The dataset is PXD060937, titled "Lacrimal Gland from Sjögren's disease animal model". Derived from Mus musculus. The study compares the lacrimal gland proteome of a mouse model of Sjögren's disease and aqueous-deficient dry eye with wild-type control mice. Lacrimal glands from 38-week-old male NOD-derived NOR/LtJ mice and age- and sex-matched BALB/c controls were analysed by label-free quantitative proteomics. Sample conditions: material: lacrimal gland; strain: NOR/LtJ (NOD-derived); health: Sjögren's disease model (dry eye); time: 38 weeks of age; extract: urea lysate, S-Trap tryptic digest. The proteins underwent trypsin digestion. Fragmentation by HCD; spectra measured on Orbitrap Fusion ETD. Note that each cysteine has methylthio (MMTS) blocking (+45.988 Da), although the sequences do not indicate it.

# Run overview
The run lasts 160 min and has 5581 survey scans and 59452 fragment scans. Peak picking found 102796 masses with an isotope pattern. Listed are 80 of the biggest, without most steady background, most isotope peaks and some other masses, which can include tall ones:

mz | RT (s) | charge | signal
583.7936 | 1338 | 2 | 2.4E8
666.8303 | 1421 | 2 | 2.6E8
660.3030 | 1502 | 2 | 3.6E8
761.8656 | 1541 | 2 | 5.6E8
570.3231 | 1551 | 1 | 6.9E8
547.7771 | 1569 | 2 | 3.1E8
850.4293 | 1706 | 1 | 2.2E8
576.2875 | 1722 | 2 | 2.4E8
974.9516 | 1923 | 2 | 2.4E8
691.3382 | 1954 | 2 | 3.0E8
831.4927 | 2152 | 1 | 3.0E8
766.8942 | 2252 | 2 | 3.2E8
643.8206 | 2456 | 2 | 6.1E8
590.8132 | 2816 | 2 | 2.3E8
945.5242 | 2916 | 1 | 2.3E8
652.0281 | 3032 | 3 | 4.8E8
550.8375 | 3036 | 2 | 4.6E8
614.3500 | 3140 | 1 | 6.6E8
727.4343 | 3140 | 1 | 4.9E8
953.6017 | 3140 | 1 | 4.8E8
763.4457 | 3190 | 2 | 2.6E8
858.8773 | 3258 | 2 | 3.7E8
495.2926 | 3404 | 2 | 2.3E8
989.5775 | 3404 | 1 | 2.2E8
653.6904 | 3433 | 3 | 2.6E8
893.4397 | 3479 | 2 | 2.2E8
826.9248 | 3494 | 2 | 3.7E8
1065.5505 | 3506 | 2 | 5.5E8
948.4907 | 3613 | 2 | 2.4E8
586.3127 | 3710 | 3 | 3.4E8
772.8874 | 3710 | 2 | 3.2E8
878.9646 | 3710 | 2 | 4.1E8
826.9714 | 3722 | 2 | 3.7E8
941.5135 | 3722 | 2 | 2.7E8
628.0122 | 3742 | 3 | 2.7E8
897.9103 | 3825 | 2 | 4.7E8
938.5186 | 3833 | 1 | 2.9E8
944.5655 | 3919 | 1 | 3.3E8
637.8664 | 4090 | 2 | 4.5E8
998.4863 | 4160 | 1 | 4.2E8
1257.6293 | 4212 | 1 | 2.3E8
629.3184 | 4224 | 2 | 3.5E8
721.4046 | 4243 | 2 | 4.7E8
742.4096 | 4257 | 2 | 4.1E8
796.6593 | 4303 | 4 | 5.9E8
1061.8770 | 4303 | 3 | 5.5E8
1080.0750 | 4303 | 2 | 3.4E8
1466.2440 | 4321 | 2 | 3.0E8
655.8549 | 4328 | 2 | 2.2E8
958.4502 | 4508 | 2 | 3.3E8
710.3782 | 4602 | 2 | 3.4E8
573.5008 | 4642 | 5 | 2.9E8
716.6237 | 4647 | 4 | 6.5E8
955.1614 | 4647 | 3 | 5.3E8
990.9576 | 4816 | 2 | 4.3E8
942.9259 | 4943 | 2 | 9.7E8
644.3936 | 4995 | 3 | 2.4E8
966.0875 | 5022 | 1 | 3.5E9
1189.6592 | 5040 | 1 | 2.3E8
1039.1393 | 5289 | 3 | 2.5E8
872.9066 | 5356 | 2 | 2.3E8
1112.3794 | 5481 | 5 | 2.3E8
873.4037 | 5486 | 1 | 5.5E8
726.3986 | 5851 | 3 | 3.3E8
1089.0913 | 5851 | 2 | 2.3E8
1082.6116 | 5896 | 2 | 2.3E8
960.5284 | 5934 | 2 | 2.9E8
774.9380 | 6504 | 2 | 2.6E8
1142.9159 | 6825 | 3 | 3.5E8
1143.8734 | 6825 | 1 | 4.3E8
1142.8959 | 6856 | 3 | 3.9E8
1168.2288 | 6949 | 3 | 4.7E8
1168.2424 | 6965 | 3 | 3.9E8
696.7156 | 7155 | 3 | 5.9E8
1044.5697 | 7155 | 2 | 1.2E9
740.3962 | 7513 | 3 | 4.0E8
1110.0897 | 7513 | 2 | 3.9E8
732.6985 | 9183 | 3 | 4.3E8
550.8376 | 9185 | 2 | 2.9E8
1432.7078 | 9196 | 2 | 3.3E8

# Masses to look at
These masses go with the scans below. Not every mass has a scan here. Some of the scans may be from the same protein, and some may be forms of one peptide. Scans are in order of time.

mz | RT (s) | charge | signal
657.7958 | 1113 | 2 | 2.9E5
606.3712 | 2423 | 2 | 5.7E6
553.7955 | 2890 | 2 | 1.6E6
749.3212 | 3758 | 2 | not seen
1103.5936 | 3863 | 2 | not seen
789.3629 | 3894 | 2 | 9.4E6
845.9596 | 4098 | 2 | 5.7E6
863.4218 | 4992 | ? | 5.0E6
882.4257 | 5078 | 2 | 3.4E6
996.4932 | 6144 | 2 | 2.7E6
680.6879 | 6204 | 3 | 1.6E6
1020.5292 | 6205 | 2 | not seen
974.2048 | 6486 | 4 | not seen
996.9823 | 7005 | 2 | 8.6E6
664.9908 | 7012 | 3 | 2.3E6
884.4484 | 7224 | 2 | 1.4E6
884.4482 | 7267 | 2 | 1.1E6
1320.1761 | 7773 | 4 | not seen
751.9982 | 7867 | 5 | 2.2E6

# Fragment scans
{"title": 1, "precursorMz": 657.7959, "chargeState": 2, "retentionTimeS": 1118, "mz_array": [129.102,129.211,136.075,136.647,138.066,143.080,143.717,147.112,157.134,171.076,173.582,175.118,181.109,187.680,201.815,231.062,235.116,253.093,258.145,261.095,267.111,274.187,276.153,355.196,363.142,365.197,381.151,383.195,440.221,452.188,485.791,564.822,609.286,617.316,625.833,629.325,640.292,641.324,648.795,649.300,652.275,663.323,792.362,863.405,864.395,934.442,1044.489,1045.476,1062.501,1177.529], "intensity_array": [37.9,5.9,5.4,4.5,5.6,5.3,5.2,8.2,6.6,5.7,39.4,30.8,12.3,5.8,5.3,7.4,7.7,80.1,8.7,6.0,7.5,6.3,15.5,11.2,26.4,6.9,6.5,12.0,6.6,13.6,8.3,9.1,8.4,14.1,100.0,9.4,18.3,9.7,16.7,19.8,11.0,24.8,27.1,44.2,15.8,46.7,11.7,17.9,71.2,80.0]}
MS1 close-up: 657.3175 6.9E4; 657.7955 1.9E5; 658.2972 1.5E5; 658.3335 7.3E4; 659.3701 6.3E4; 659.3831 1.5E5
Peaks accounted for:
- b2, 253.093
- y11, 1177.529
- y10, 1062.501
- y9, 934.442
- y8, 863.405
- y1, 175.118
- y7, 792.362
- b3-H2O, 363.142
- y6, 663.323
- precursor-H2O^2 M+1, 649.300
- y10-NH3, 1045.476
- precursor-H2O^2, 648.795
- b4, 452.188
- y10-H2O, 1044.489
- b6, 652.275
- b3, 381.151
- internal AA, 143.080
Potential peptides: {"HDQAAESAQAMR": "very high"}

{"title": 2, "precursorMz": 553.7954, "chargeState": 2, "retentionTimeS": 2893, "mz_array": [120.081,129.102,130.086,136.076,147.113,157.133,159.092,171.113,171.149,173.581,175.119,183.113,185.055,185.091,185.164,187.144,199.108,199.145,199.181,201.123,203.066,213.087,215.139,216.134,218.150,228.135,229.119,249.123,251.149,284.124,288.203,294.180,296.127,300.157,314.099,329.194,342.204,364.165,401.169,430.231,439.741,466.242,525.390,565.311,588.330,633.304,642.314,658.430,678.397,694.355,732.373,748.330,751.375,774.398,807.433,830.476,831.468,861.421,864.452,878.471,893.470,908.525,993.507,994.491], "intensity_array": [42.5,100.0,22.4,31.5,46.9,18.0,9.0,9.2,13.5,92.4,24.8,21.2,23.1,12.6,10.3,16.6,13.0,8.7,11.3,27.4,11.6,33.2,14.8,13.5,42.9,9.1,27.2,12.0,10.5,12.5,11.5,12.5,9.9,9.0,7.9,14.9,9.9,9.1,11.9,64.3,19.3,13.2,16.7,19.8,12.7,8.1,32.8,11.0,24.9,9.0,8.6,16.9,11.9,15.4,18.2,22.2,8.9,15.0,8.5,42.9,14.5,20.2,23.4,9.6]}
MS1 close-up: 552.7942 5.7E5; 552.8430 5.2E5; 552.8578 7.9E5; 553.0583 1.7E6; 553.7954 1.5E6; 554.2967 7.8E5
Peaks accounted for:
- y7, 878.471
- Imm-Y, 136.076
- a2, 201.123
- b2, 229.119
- y5, 678.397
- y1, 175.119
- y8, 993.507
- y4, 565.311
- y7^2, 439.741
- y6, 807.433
- y3, 466.242
- internal ELV, 342.204
- b3, 300.157
Potential peptides: {"LDAELVQYR": "very high"}

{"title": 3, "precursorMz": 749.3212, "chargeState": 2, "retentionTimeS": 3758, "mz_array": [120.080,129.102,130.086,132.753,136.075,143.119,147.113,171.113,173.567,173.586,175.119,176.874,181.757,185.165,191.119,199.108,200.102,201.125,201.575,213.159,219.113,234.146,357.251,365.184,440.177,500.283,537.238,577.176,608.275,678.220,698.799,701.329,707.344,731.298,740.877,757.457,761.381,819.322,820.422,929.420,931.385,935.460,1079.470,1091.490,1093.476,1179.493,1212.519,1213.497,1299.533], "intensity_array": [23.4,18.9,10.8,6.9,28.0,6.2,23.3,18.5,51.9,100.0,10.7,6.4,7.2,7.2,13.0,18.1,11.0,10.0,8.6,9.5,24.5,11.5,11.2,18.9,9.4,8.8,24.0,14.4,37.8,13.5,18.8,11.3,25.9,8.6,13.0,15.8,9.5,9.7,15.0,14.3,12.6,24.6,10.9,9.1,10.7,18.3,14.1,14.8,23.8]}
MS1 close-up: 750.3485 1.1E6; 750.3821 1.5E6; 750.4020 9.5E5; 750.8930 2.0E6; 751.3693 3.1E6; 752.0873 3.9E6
Peaks accounted for:
- y6, 608.275
- y7, 707.344
- y9, 935.460
- y5, 537.238
- y12, 1299.533
- y1, 147.113
- y3, 365.184
- y1-H2O, 129.102
- y13^2, 698.799
- a2, 171.113
- b2, 199.108
- y8, 820.422
- internal PSCQD, 577.176
- y11, 1212.519
- b6, 678.220
- y2, 234.146
- y1-NH3, 130.086
Potential peptides: {"TPSCQDIVAGDMSK": "very high"}

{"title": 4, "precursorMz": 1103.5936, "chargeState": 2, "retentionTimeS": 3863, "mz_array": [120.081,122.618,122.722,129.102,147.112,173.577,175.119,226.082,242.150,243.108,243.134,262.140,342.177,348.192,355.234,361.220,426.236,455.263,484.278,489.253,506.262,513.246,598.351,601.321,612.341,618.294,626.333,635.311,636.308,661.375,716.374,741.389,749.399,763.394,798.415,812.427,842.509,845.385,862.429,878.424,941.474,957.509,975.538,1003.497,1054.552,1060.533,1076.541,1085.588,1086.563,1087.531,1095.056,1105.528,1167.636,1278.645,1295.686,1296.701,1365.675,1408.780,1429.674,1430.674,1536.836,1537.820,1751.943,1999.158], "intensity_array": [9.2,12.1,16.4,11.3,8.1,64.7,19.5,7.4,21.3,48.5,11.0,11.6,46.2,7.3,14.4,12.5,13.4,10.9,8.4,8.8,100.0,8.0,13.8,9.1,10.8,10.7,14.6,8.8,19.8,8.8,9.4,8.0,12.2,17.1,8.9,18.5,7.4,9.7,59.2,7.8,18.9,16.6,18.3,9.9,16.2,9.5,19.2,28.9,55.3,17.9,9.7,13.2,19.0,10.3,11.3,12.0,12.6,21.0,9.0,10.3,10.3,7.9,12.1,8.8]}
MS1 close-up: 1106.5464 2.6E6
Peaks accounted for:
- b2, 243.108
- b3, 342.177
- y12, 1408.780
- y10, 1167.636
- y8, 941.474
- y7, 812.427
- y9, 1054.552
- internal LQL, 355.234
- y15, 1751.943
- y1-H2O, 129.102
- y11, 1295.686
- b4, 455.263
- y5, 612.341
- y13, 1536.836
- b7, 798.415
- internal QLLE, 484.278
- y1, 147.112
- y6, 741.389
- b2-NH3, 226.082
Potential peptides: {"NQVLSQQLQLLEAEHNTLK": "very high"}

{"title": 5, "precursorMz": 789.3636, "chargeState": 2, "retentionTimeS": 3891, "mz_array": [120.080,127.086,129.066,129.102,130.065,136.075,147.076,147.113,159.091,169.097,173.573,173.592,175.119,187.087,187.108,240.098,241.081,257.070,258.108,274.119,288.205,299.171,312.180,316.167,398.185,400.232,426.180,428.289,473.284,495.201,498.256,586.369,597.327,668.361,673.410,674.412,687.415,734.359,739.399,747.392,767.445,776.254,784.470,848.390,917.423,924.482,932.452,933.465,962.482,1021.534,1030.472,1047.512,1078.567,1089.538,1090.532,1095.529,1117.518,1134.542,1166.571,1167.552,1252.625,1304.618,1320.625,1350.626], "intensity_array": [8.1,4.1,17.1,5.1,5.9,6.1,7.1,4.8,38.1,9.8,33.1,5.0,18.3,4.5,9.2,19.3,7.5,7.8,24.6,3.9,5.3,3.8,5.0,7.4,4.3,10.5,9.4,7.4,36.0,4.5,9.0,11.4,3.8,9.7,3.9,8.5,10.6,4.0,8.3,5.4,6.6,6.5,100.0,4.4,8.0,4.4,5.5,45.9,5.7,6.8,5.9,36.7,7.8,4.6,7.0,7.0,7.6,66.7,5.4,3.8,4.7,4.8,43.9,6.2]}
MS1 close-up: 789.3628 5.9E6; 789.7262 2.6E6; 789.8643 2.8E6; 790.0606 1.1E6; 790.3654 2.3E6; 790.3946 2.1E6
Peaks accounted for:
- y7, 784.470
- y10, 1134.542
- y8, 933.465
- y11, 1320.625
- Imm-W, 159.091
- y9, 1047.512
- y4, 473.284
- b2, 258.108
- b2-H2O, 240.098
- y1, 175.119
- y5, 586.369
- y6, 687.415
- b3-H2O, 426.180
- y10-NH3, 1117.518
- b2-NH3, 241.081
- y7-NH3, 767.445
- b6-H2O, 776.254
- y9-NH3, 1030.472
- y2, 288.205
- internal WS, 274.119
- internal IGQ, 299.171
Potential peptides: {"EQWSNCPTIGQIR": "very high"}

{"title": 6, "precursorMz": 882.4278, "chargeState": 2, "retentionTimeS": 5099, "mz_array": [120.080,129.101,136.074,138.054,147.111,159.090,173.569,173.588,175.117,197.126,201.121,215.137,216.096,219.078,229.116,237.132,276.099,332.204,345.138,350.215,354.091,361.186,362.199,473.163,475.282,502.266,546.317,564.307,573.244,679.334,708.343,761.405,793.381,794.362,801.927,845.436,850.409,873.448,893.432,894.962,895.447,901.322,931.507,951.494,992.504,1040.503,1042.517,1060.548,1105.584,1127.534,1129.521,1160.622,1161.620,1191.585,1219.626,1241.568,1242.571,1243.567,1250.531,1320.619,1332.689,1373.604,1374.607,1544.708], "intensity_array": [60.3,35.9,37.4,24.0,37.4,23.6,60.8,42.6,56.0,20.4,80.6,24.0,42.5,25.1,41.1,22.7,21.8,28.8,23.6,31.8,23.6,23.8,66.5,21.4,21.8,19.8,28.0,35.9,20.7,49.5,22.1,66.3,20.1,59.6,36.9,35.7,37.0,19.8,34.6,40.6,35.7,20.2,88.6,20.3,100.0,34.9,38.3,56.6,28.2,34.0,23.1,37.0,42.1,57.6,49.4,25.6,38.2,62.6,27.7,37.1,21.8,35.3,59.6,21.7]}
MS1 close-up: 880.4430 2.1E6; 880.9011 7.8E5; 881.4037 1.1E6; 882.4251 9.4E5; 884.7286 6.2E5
Peaks accounted for:
- y9, 931.507
- a2, 201.121
- y3, 362.199
- y7, 761.405
- y11, 1191.585
- y10, 1060.548
- b2, 229.116
- y1, 147.111
- y12, 1320.619
- y1-H2O, 129.101
- y5, 546.317
- internal SQE, 345.138
- y4, 475.282
- b5, 573.244
Potential peptides: {"DISQEMEGLSQALSQK": "very high"}

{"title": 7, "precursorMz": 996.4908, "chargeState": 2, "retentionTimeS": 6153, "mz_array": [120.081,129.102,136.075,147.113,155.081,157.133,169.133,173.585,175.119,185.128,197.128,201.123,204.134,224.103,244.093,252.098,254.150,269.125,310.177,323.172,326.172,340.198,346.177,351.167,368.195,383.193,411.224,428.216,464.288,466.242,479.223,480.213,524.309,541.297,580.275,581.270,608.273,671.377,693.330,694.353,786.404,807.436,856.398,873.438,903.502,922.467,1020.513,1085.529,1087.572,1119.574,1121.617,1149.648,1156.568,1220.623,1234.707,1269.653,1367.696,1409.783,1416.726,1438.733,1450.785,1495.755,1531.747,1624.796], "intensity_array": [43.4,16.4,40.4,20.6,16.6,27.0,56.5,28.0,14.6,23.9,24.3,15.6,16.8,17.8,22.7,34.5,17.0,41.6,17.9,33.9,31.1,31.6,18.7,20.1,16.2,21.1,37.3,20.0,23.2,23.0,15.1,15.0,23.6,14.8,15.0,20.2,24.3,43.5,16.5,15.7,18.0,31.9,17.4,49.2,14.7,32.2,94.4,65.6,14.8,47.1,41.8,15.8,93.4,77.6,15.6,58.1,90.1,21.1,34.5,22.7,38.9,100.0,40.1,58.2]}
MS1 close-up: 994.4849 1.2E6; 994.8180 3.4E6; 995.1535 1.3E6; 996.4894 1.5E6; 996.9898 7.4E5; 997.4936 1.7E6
Peaks accounted for:
- y13, 1495.755
- y8, 1020.513
- y11, 1367.696
- y10, 1220.623
- y14, 1624.796
- internal PV-CO, 169.133
- y7, 873.438
- y9, 1119.574
- y5, 671.377
- Imm-F, 120.081
- b3, 269.125
- Imm-Y, 136.075
- y3, 411.224
- b3-NH3, 252.098
- a4, 340.198
- internal PVE, 326.172
- internal PV, 197.128
- b7-NH3, 608.273
- y4, 524.309
- y12, 1438.733
- internal GPVE, 383.193
- y1, 147.113
- b4-NH3, 351.167
- y6, 786.404
- y2, 310.177
- internal GPV, 254.150
- internal GP, 155.081
- y1-H2O, 129.102
- b4, 368.195
- internal TV, 201.123
- b5-H2O, 479.223
- b5-NH3, 480.213
Potential peptides: {"NGPVEGAFTVFSDFLTYK": "very high"}

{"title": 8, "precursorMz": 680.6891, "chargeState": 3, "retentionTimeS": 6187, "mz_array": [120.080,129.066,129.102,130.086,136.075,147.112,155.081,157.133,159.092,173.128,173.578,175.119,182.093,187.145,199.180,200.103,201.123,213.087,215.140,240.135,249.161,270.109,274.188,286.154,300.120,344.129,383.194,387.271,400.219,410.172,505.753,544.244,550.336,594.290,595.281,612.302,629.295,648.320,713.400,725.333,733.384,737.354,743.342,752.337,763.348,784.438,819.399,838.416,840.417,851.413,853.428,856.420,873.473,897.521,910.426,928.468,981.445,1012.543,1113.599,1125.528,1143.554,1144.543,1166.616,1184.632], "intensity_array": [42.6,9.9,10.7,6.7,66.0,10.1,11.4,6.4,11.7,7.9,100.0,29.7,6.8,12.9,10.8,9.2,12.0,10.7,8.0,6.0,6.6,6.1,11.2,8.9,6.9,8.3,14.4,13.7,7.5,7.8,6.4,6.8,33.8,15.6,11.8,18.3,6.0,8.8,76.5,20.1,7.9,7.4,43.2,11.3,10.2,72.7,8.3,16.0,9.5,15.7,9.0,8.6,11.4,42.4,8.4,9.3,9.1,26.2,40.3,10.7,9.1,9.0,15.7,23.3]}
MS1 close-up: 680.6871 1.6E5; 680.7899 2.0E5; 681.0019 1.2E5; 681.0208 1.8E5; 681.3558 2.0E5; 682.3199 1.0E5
Peaks accounted for:
- y5, 713.400
- y6, 784.438
- Imm-Y, 136.075
- b7, 743.342
- y7, 897.521
- y9, 1113.599
- y4, 550.336
- y1, 175.119
- y8, 1012.543
- y10, 1184.632
- b7-H2O, 725.333
- b6, 612.302
- b8-H2O, 838.416
- y10-H2O, 1166.616
- b6-H2O, 594.290
- b4-NH3, 383.194
- y3, 387.271
- internal LS, 201.123
- b6-NH3, 595.281
- y2, 274.188
- internal PD, 213.087
- b11-H2O, 1125.528
- b2, 200.103
- b8, 856.420
- b9-NH3, 910.426
- internal PDM, 344.129
- internal LS-CO, 173.128
- b4, 400.219
- internal SPD, 300.120
- b2-H2O, 182.093
- internal PDMLAT, 629.295
Potential peptides: {"QALSPDMLATDLAYYLVR": "very high"}

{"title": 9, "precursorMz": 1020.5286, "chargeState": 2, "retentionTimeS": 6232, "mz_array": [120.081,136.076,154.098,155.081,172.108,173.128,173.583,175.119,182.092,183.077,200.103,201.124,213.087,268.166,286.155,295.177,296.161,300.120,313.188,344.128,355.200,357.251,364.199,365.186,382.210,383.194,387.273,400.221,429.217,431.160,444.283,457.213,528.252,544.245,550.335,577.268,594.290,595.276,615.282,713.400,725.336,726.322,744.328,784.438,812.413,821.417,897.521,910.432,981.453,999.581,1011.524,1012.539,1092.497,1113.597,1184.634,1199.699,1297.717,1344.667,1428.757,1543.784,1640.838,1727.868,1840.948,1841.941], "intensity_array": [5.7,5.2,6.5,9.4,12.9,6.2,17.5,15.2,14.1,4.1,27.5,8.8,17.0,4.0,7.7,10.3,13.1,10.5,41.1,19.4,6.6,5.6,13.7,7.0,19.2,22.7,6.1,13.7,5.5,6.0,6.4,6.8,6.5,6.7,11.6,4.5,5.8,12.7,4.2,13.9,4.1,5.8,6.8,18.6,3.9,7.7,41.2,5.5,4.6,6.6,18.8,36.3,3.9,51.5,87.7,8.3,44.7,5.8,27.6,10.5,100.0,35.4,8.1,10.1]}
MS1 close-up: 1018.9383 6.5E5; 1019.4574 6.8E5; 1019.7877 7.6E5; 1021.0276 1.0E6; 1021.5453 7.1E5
The same neutral mass as scan 8, in a different charge state. The peaks in common include scan 8's y3, y4, y5, y6, y7, y8, y9 and y10.
Peaks accounted for:
- y14, 1640.838
- y10, 1184.634
- y9, 1113.597
- y11, 1297.717
- y7, 897.521
- b3, 313.188
- y8, 1012.539
- y15, 1727.868
- y12, 1428.757
- b2, 200.103
- b4-NH3, 383.194
- internal PDM, 344.128
- b4-H2O, 382.210
- precursor-H2O^2, 1011.524
- y6, 784.438
- internal PD, 213.087
- y1, 175.119
- b2-H2O, 182.092
- y5, 713.400
- b4, 400.221
- b3-NH3, 296.161
- a2, 172.108
- b6-NH3, 595.276
- y4, 550.335
- internal SPD, 300.120
- y13, 1543.784
- b3-H2O, 295.177
- y16 M+1, 1841.941
- internal LS, 201.124
- y16, 1840.948
- internal PDML, 457.213
- internal PDMLA, 528.252
- internal LS-CO, 173.128
- y3, 387.273
- internal SPDM, 431.160
- b6-H2O, 594.290
- b9-NH3, 910.432
- Imm-Y, 136.076
- b2-NH3, 183.077
- b7-H2O, 725.336
- y14-NH3^2, 812.413
Potential peptides: {"QALSPDMLATDLAYYLVR": "very high"}

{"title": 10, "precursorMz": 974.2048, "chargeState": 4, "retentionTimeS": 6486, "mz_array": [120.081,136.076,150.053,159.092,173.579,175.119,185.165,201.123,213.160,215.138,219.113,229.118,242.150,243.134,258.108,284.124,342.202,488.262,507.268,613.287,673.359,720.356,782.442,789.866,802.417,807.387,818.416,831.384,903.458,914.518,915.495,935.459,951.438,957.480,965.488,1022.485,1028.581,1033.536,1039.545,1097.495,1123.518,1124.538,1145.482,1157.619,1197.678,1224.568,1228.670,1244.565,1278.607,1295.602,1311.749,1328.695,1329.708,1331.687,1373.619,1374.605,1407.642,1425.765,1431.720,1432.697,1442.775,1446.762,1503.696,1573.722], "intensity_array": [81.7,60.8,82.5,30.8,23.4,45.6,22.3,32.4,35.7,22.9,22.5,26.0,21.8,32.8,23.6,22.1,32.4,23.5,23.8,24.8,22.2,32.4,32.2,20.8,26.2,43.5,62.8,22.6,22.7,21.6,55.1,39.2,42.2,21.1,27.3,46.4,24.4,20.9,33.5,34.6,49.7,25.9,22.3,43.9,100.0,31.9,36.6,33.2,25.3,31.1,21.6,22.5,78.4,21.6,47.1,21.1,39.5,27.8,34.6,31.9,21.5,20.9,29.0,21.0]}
Peaks accounted for:
- Imm-F, 120.081
- y10, 1123.518
- b12, 1373.619
- y9, 1022.485
- y1, 175.119
- y7, 807.387
- b17^2, 951.438
- y8, 935.459
- b10, 1097.495
- b11, 1244.565
- y6, 720.356
- y11, 1224.568
- y12, 1295.602
- b6, 613.287
- internal AAD, 258.108
- b8, 831.384
- internal PDA, 284.124
- y15^2, 789.866
Potential peptides: {"[Acetyl]-AAADELAFHEFEEATNLLAETPDAATTSQSDELTSR": "high"}

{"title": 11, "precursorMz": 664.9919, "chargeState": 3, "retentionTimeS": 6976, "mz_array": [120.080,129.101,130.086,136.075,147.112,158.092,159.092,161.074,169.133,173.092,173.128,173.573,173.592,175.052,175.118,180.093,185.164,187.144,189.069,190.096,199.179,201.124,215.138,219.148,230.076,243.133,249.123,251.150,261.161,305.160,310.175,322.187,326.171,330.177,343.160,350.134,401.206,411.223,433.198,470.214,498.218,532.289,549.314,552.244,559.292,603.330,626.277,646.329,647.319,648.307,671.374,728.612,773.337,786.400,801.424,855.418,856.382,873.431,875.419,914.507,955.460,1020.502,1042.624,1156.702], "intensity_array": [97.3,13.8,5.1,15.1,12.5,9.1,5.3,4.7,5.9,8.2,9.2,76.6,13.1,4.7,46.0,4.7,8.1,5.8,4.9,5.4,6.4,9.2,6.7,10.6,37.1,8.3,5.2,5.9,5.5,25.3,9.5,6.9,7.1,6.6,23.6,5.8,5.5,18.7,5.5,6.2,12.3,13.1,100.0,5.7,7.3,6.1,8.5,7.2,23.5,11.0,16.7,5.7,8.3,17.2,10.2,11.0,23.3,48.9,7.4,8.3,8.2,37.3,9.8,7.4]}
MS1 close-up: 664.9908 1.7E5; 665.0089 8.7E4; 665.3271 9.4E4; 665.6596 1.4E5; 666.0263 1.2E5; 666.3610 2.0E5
Relative to scan 7, the neutral mass is about 0.99 Da heavier. The peaks in common include scan 7's y1, y2, y3, y5, y6, y7 and y8.
Peaks accounted for:
- Imm-F, 120.080
- y7, 873.431
- y8, 1020.502
- b9-H2O, 856.382
- y3, 411.223
- y6, 786.400
- y5, 671.374
- Imm-Y, 136.075
- y1-H2O, 129.101
- y1, 147.112
- b5, 498.218
- y7-H2O, 855.418
- y2, 310.175
- b7, 626.277
- b8, 773.337
- internal PVE, 326.171
- internal FSD, 350.134
- y1-NH3, 130.086
Potential peptides: {"N[Deamidated]GPVEGAFTVFSDFLTYK": "high"}

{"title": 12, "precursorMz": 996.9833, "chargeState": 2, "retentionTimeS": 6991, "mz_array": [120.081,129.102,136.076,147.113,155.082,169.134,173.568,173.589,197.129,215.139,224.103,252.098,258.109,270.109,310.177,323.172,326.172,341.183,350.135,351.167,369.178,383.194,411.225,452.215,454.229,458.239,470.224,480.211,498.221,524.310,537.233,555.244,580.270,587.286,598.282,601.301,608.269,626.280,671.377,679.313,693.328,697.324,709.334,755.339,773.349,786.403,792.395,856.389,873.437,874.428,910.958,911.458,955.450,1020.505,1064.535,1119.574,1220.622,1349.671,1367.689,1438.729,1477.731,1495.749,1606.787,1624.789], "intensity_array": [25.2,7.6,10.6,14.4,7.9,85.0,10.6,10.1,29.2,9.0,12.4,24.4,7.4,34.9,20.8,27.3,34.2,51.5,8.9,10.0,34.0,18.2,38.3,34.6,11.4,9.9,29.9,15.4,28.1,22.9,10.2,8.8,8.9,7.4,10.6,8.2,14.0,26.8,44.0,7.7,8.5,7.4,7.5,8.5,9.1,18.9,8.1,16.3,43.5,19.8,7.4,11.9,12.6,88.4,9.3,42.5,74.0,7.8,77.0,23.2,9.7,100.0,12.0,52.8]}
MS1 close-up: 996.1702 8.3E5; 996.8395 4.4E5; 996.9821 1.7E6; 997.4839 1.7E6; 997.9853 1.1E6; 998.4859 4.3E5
The same neutral mass as scan 11, at another charge and at about the same time. The peaks in common include scan 11's b8, y1, y2, y3, y5, y6, y7 and y8.
Peaks accounted for:
- y13, 1495.749
- y8, 1020.505
- internal PV-CO, 169.134
- y11, 1367.689
- y10, 1220.622
- y14, 1624.789
- a4, 341.183
- y5, 671.377
- y7, 873.437
- y9, 1119.574
- y3, 411.225
- b3, 270.109
- internal PVE, 326.172
- b4, 369.178
- a5, 470.224
- internal PV, 197.129
- b5, 498.221
- b7, 626.280
- Imm-F, 120.081
- b3-H2O, 252.098
- y12, 1438.729
- y4, 524.310
- y2, 310.177
- y6, 786.403
- internal GPVE, 383.194
- b9-H2O, 856.389
- b5-H2O, 480.211
- y1, 147.113
- b7-H2O, 608.269
- b10-H2O, 955.450
- y14-H2O, 1606.787
- y16^2 M+1, 911.458
- internal PVEGA, 454.229
- Imm-Y, 136.076
- a7, 598.282
- b6-H2O, 537.233
- b4-H2O, 351.167
- y13-H2O, 1477.731
- b8, 773.349
- internal LT, 215.139
- internal FSD, 350.135
- b6, 555.244
- b8-H2O, 755.339
- internal PVEGAF, 601.301
- internal GP, 155.082
- y11-H2O, 1349.671
- y1-H2O, 129.102
- y16^2, 910.958
- internal EGA, 258.109
Potential peptides: {"N[Deamidated]GPVEGAFTVFSDFLTYK": "very high"}

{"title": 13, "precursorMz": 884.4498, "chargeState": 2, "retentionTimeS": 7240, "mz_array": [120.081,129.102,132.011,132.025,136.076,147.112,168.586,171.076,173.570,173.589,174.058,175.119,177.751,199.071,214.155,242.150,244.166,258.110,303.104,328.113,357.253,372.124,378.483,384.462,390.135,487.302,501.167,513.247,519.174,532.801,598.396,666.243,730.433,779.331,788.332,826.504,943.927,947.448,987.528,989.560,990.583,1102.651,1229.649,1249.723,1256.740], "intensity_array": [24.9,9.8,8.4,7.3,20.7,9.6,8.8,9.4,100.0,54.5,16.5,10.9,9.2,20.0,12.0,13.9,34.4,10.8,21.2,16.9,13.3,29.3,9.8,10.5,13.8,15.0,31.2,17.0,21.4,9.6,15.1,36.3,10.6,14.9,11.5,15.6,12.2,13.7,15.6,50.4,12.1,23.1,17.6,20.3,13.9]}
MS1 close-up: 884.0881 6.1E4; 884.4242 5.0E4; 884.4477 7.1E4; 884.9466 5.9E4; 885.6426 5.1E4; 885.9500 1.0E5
Peaks accounted for:
- y8, 989.560
- b5, 666.243
- y2, 244.166
- b4-H2O, 501.167
- b3-H2O, 372.124
- Imm-F, 120.081
- y9, 1102.651
- b4, 519.174
- b2, 303.104
- Imm-Y, 136.076
- y10, 1249.723
- b1, 174.058
- y7, 826.504
- y5, 598.396
- b6, 779.331
- internal LQ, 242.150
- b3, 390.135
- y3, 357.253
- internal LQ-CO, 214.155
- y1-H2O, 129.102
- y1, 147.112
Potential peptides: {"[Acetyl]-MESEFLYDLLQLPK": "very high"}

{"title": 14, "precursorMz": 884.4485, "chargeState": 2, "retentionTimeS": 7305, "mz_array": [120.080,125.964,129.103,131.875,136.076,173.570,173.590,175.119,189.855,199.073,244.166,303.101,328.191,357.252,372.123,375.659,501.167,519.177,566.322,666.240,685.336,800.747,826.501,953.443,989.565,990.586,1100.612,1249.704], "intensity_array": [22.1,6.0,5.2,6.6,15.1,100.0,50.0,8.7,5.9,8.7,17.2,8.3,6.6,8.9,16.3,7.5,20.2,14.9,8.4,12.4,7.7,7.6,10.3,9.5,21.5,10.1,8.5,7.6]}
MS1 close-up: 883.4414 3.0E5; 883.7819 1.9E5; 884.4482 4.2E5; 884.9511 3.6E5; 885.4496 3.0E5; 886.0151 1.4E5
Same precursor as scan 13. The peaks in common include scan 13's b2, b4, b5, y2, y3, y7, y8 and y10.
Peaks accounted for:
- Imm-F, 120.080
- y8, 989.565
- b4-H2O, 501.167
- y2, 244.166
- b3-H2O, 372.123
- Imm-Y, 136.076
- b4, 519.177
- b5, 666.240
- y7, 826.501
- y3, 357.252
- b2, 303.101
- y10, 1249.704
- y1-H2O, 129.103
Potential peptides: {"[Acetyl]-MESEFLYDLLQLPK": "very high"}

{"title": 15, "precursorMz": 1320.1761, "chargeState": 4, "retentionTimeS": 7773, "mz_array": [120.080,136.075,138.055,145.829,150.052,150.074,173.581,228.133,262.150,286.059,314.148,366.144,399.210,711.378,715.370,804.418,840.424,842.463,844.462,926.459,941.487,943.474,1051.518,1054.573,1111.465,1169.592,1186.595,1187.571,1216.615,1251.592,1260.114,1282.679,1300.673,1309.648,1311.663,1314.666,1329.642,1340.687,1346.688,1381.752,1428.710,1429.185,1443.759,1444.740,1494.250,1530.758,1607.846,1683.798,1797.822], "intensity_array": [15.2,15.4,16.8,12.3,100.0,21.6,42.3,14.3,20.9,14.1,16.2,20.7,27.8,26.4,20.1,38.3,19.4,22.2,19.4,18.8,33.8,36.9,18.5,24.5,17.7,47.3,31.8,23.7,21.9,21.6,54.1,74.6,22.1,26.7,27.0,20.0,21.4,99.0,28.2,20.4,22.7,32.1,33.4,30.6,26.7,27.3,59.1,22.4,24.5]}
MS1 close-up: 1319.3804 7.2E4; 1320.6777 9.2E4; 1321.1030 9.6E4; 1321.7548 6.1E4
Peaks accounted for: no ion series assigned
Potential peptides: no peptide assigned

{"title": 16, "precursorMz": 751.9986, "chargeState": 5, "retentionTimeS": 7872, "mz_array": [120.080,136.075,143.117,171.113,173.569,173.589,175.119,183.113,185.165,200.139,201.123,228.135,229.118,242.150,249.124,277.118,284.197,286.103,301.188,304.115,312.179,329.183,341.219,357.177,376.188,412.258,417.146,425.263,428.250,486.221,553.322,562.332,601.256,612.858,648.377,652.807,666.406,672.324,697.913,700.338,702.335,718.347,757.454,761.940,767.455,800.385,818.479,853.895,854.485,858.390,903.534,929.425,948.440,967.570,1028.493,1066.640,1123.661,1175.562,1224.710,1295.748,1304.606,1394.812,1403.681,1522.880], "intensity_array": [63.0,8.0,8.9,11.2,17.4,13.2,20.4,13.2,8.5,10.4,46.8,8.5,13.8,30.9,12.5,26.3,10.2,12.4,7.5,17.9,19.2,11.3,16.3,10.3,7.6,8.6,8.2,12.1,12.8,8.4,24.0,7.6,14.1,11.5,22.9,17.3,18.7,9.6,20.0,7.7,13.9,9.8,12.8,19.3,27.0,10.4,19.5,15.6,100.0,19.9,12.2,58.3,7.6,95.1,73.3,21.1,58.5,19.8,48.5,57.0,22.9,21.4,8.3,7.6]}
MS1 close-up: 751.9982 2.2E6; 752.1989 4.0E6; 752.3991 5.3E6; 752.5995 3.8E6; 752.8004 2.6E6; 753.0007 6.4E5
Peaks accounted for:
- y7, 854.485
- y8, 967.570
- b9, 1028.493
- Imm-F, 120.080
- y10, 1123.661
- b8, 929.425
- y12, 1295.748
- y11, 1224.710
- a2, 201.123
- internal LQ, 242.150
- y6, 767.455
- internal FE, 277.118
- y4, 553.322
- y12^2, 648.377
- b11, 1304.606
- y13, 1394.812
- y9, 1066.640
- y1, 175.119
- y13^2, 697.913
- b7, 858.390
- b10, 1175.562
- y15^2, 818.479
- y14^2, 761.940
- y2, 312.179
- y5, 666.406
- internal SDT, 304.115
- b11^2, 652.807
- internal VLQ, 341.219
- b15^2, 853.895
- b12^2, 702.335
- b2, 229.118
- internal KEAV, 428.250
- internal FE-CO, 249.124
- internal SDT-H2O, 286.103
- y17^2, 903.534
- y3, 425.263
- y11^2, 612.858
- a3, 329.183
- internal AV, 171.113
- internal QV-CO, 200.139
- b3, 357.177
- internal IAV, 284.197
- internal AV-CO, 143.117
- internal AVLQ, 412.258
- internal QV, 228.135
- b4, 486.221
- b12, 1403.681
- internal VFE, 376.188
- y10^2, 562.332
- y14, 1522.880
Potential peptides: {"DLQEDKEAVFEVSDTMIAVLQVATGVISTLQIHR": "very high"}

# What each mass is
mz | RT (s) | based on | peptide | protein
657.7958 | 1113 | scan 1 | HDQAAESAQAMR | Golgb1
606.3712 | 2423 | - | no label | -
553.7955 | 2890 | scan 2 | LDAELVQYR | Golgb1
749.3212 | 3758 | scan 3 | TPSCQDIVAGDMSK | Lsp1
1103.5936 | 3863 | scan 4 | NQVLSQQLQLLEAEHNTLK | Golgb1
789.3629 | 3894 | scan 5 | EQWSNCPTIGQIR | Ctsb
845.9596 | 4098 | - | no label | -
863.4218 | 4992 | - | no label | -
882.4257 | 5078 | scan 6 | DISQEMEGLSQALSQK | Golgb1
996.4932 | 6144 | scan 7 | NGPVEGAFTVFSDFLTYK | Ctsb
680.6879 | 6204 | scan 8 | QALSPDMLATDLAYYLVR | Asl
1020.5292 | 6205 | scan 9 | QALSPDMLATDLAYYLVR | Asl
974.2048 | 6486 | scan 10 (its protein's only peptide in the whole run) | [Acetyl]-AAADELAFHEFEEATNLLAETPDAATTSQSDELTSR | Yipf2 (rests on one peptide)
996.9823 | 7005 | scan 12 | N[Deamidated]GPVEGAFTVFSDFLTYK | Ctsb
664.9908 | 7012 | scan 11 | N[Deamidated]GPVEGAFTVFSDFLTYK | Ctsb
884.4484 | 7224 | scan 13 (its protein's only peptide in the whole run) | [Acetyl]-MESEFLYDLLQLPK | Parvg (rests on one peptide)
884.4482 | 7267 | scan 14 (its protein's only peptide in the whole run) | [Acetyl]-MESEFLYDLLQLPK | Parvg (rests on one peptide)
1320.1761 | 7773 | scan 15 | no label | -
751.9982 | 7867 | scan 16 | DLQEDKEAVFEVSDTMIAVLQVATGVISTLQIHR | Asl

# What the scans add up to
- Scans 1, 2, 4 and 6: 4 peptides of Golgb1 protein (Golgb1, B2RWW2). These scans cover residues 297-315, 418-429, 857-872 and 2517-2525 of its 3238 residues.
- Scans 5, 7, 11 and 12: 2 peptides of Cathepsin B (Ctsb, P10605). These scans cover residues 88-100 and 246-263 of its 339 residues.
- Scans 8, 9 and 16: 2 peptides of Argininosuccinate lyase (Asl, Q91YI0). These scans cover residues 324-357 and 362-379 of its 464 residues.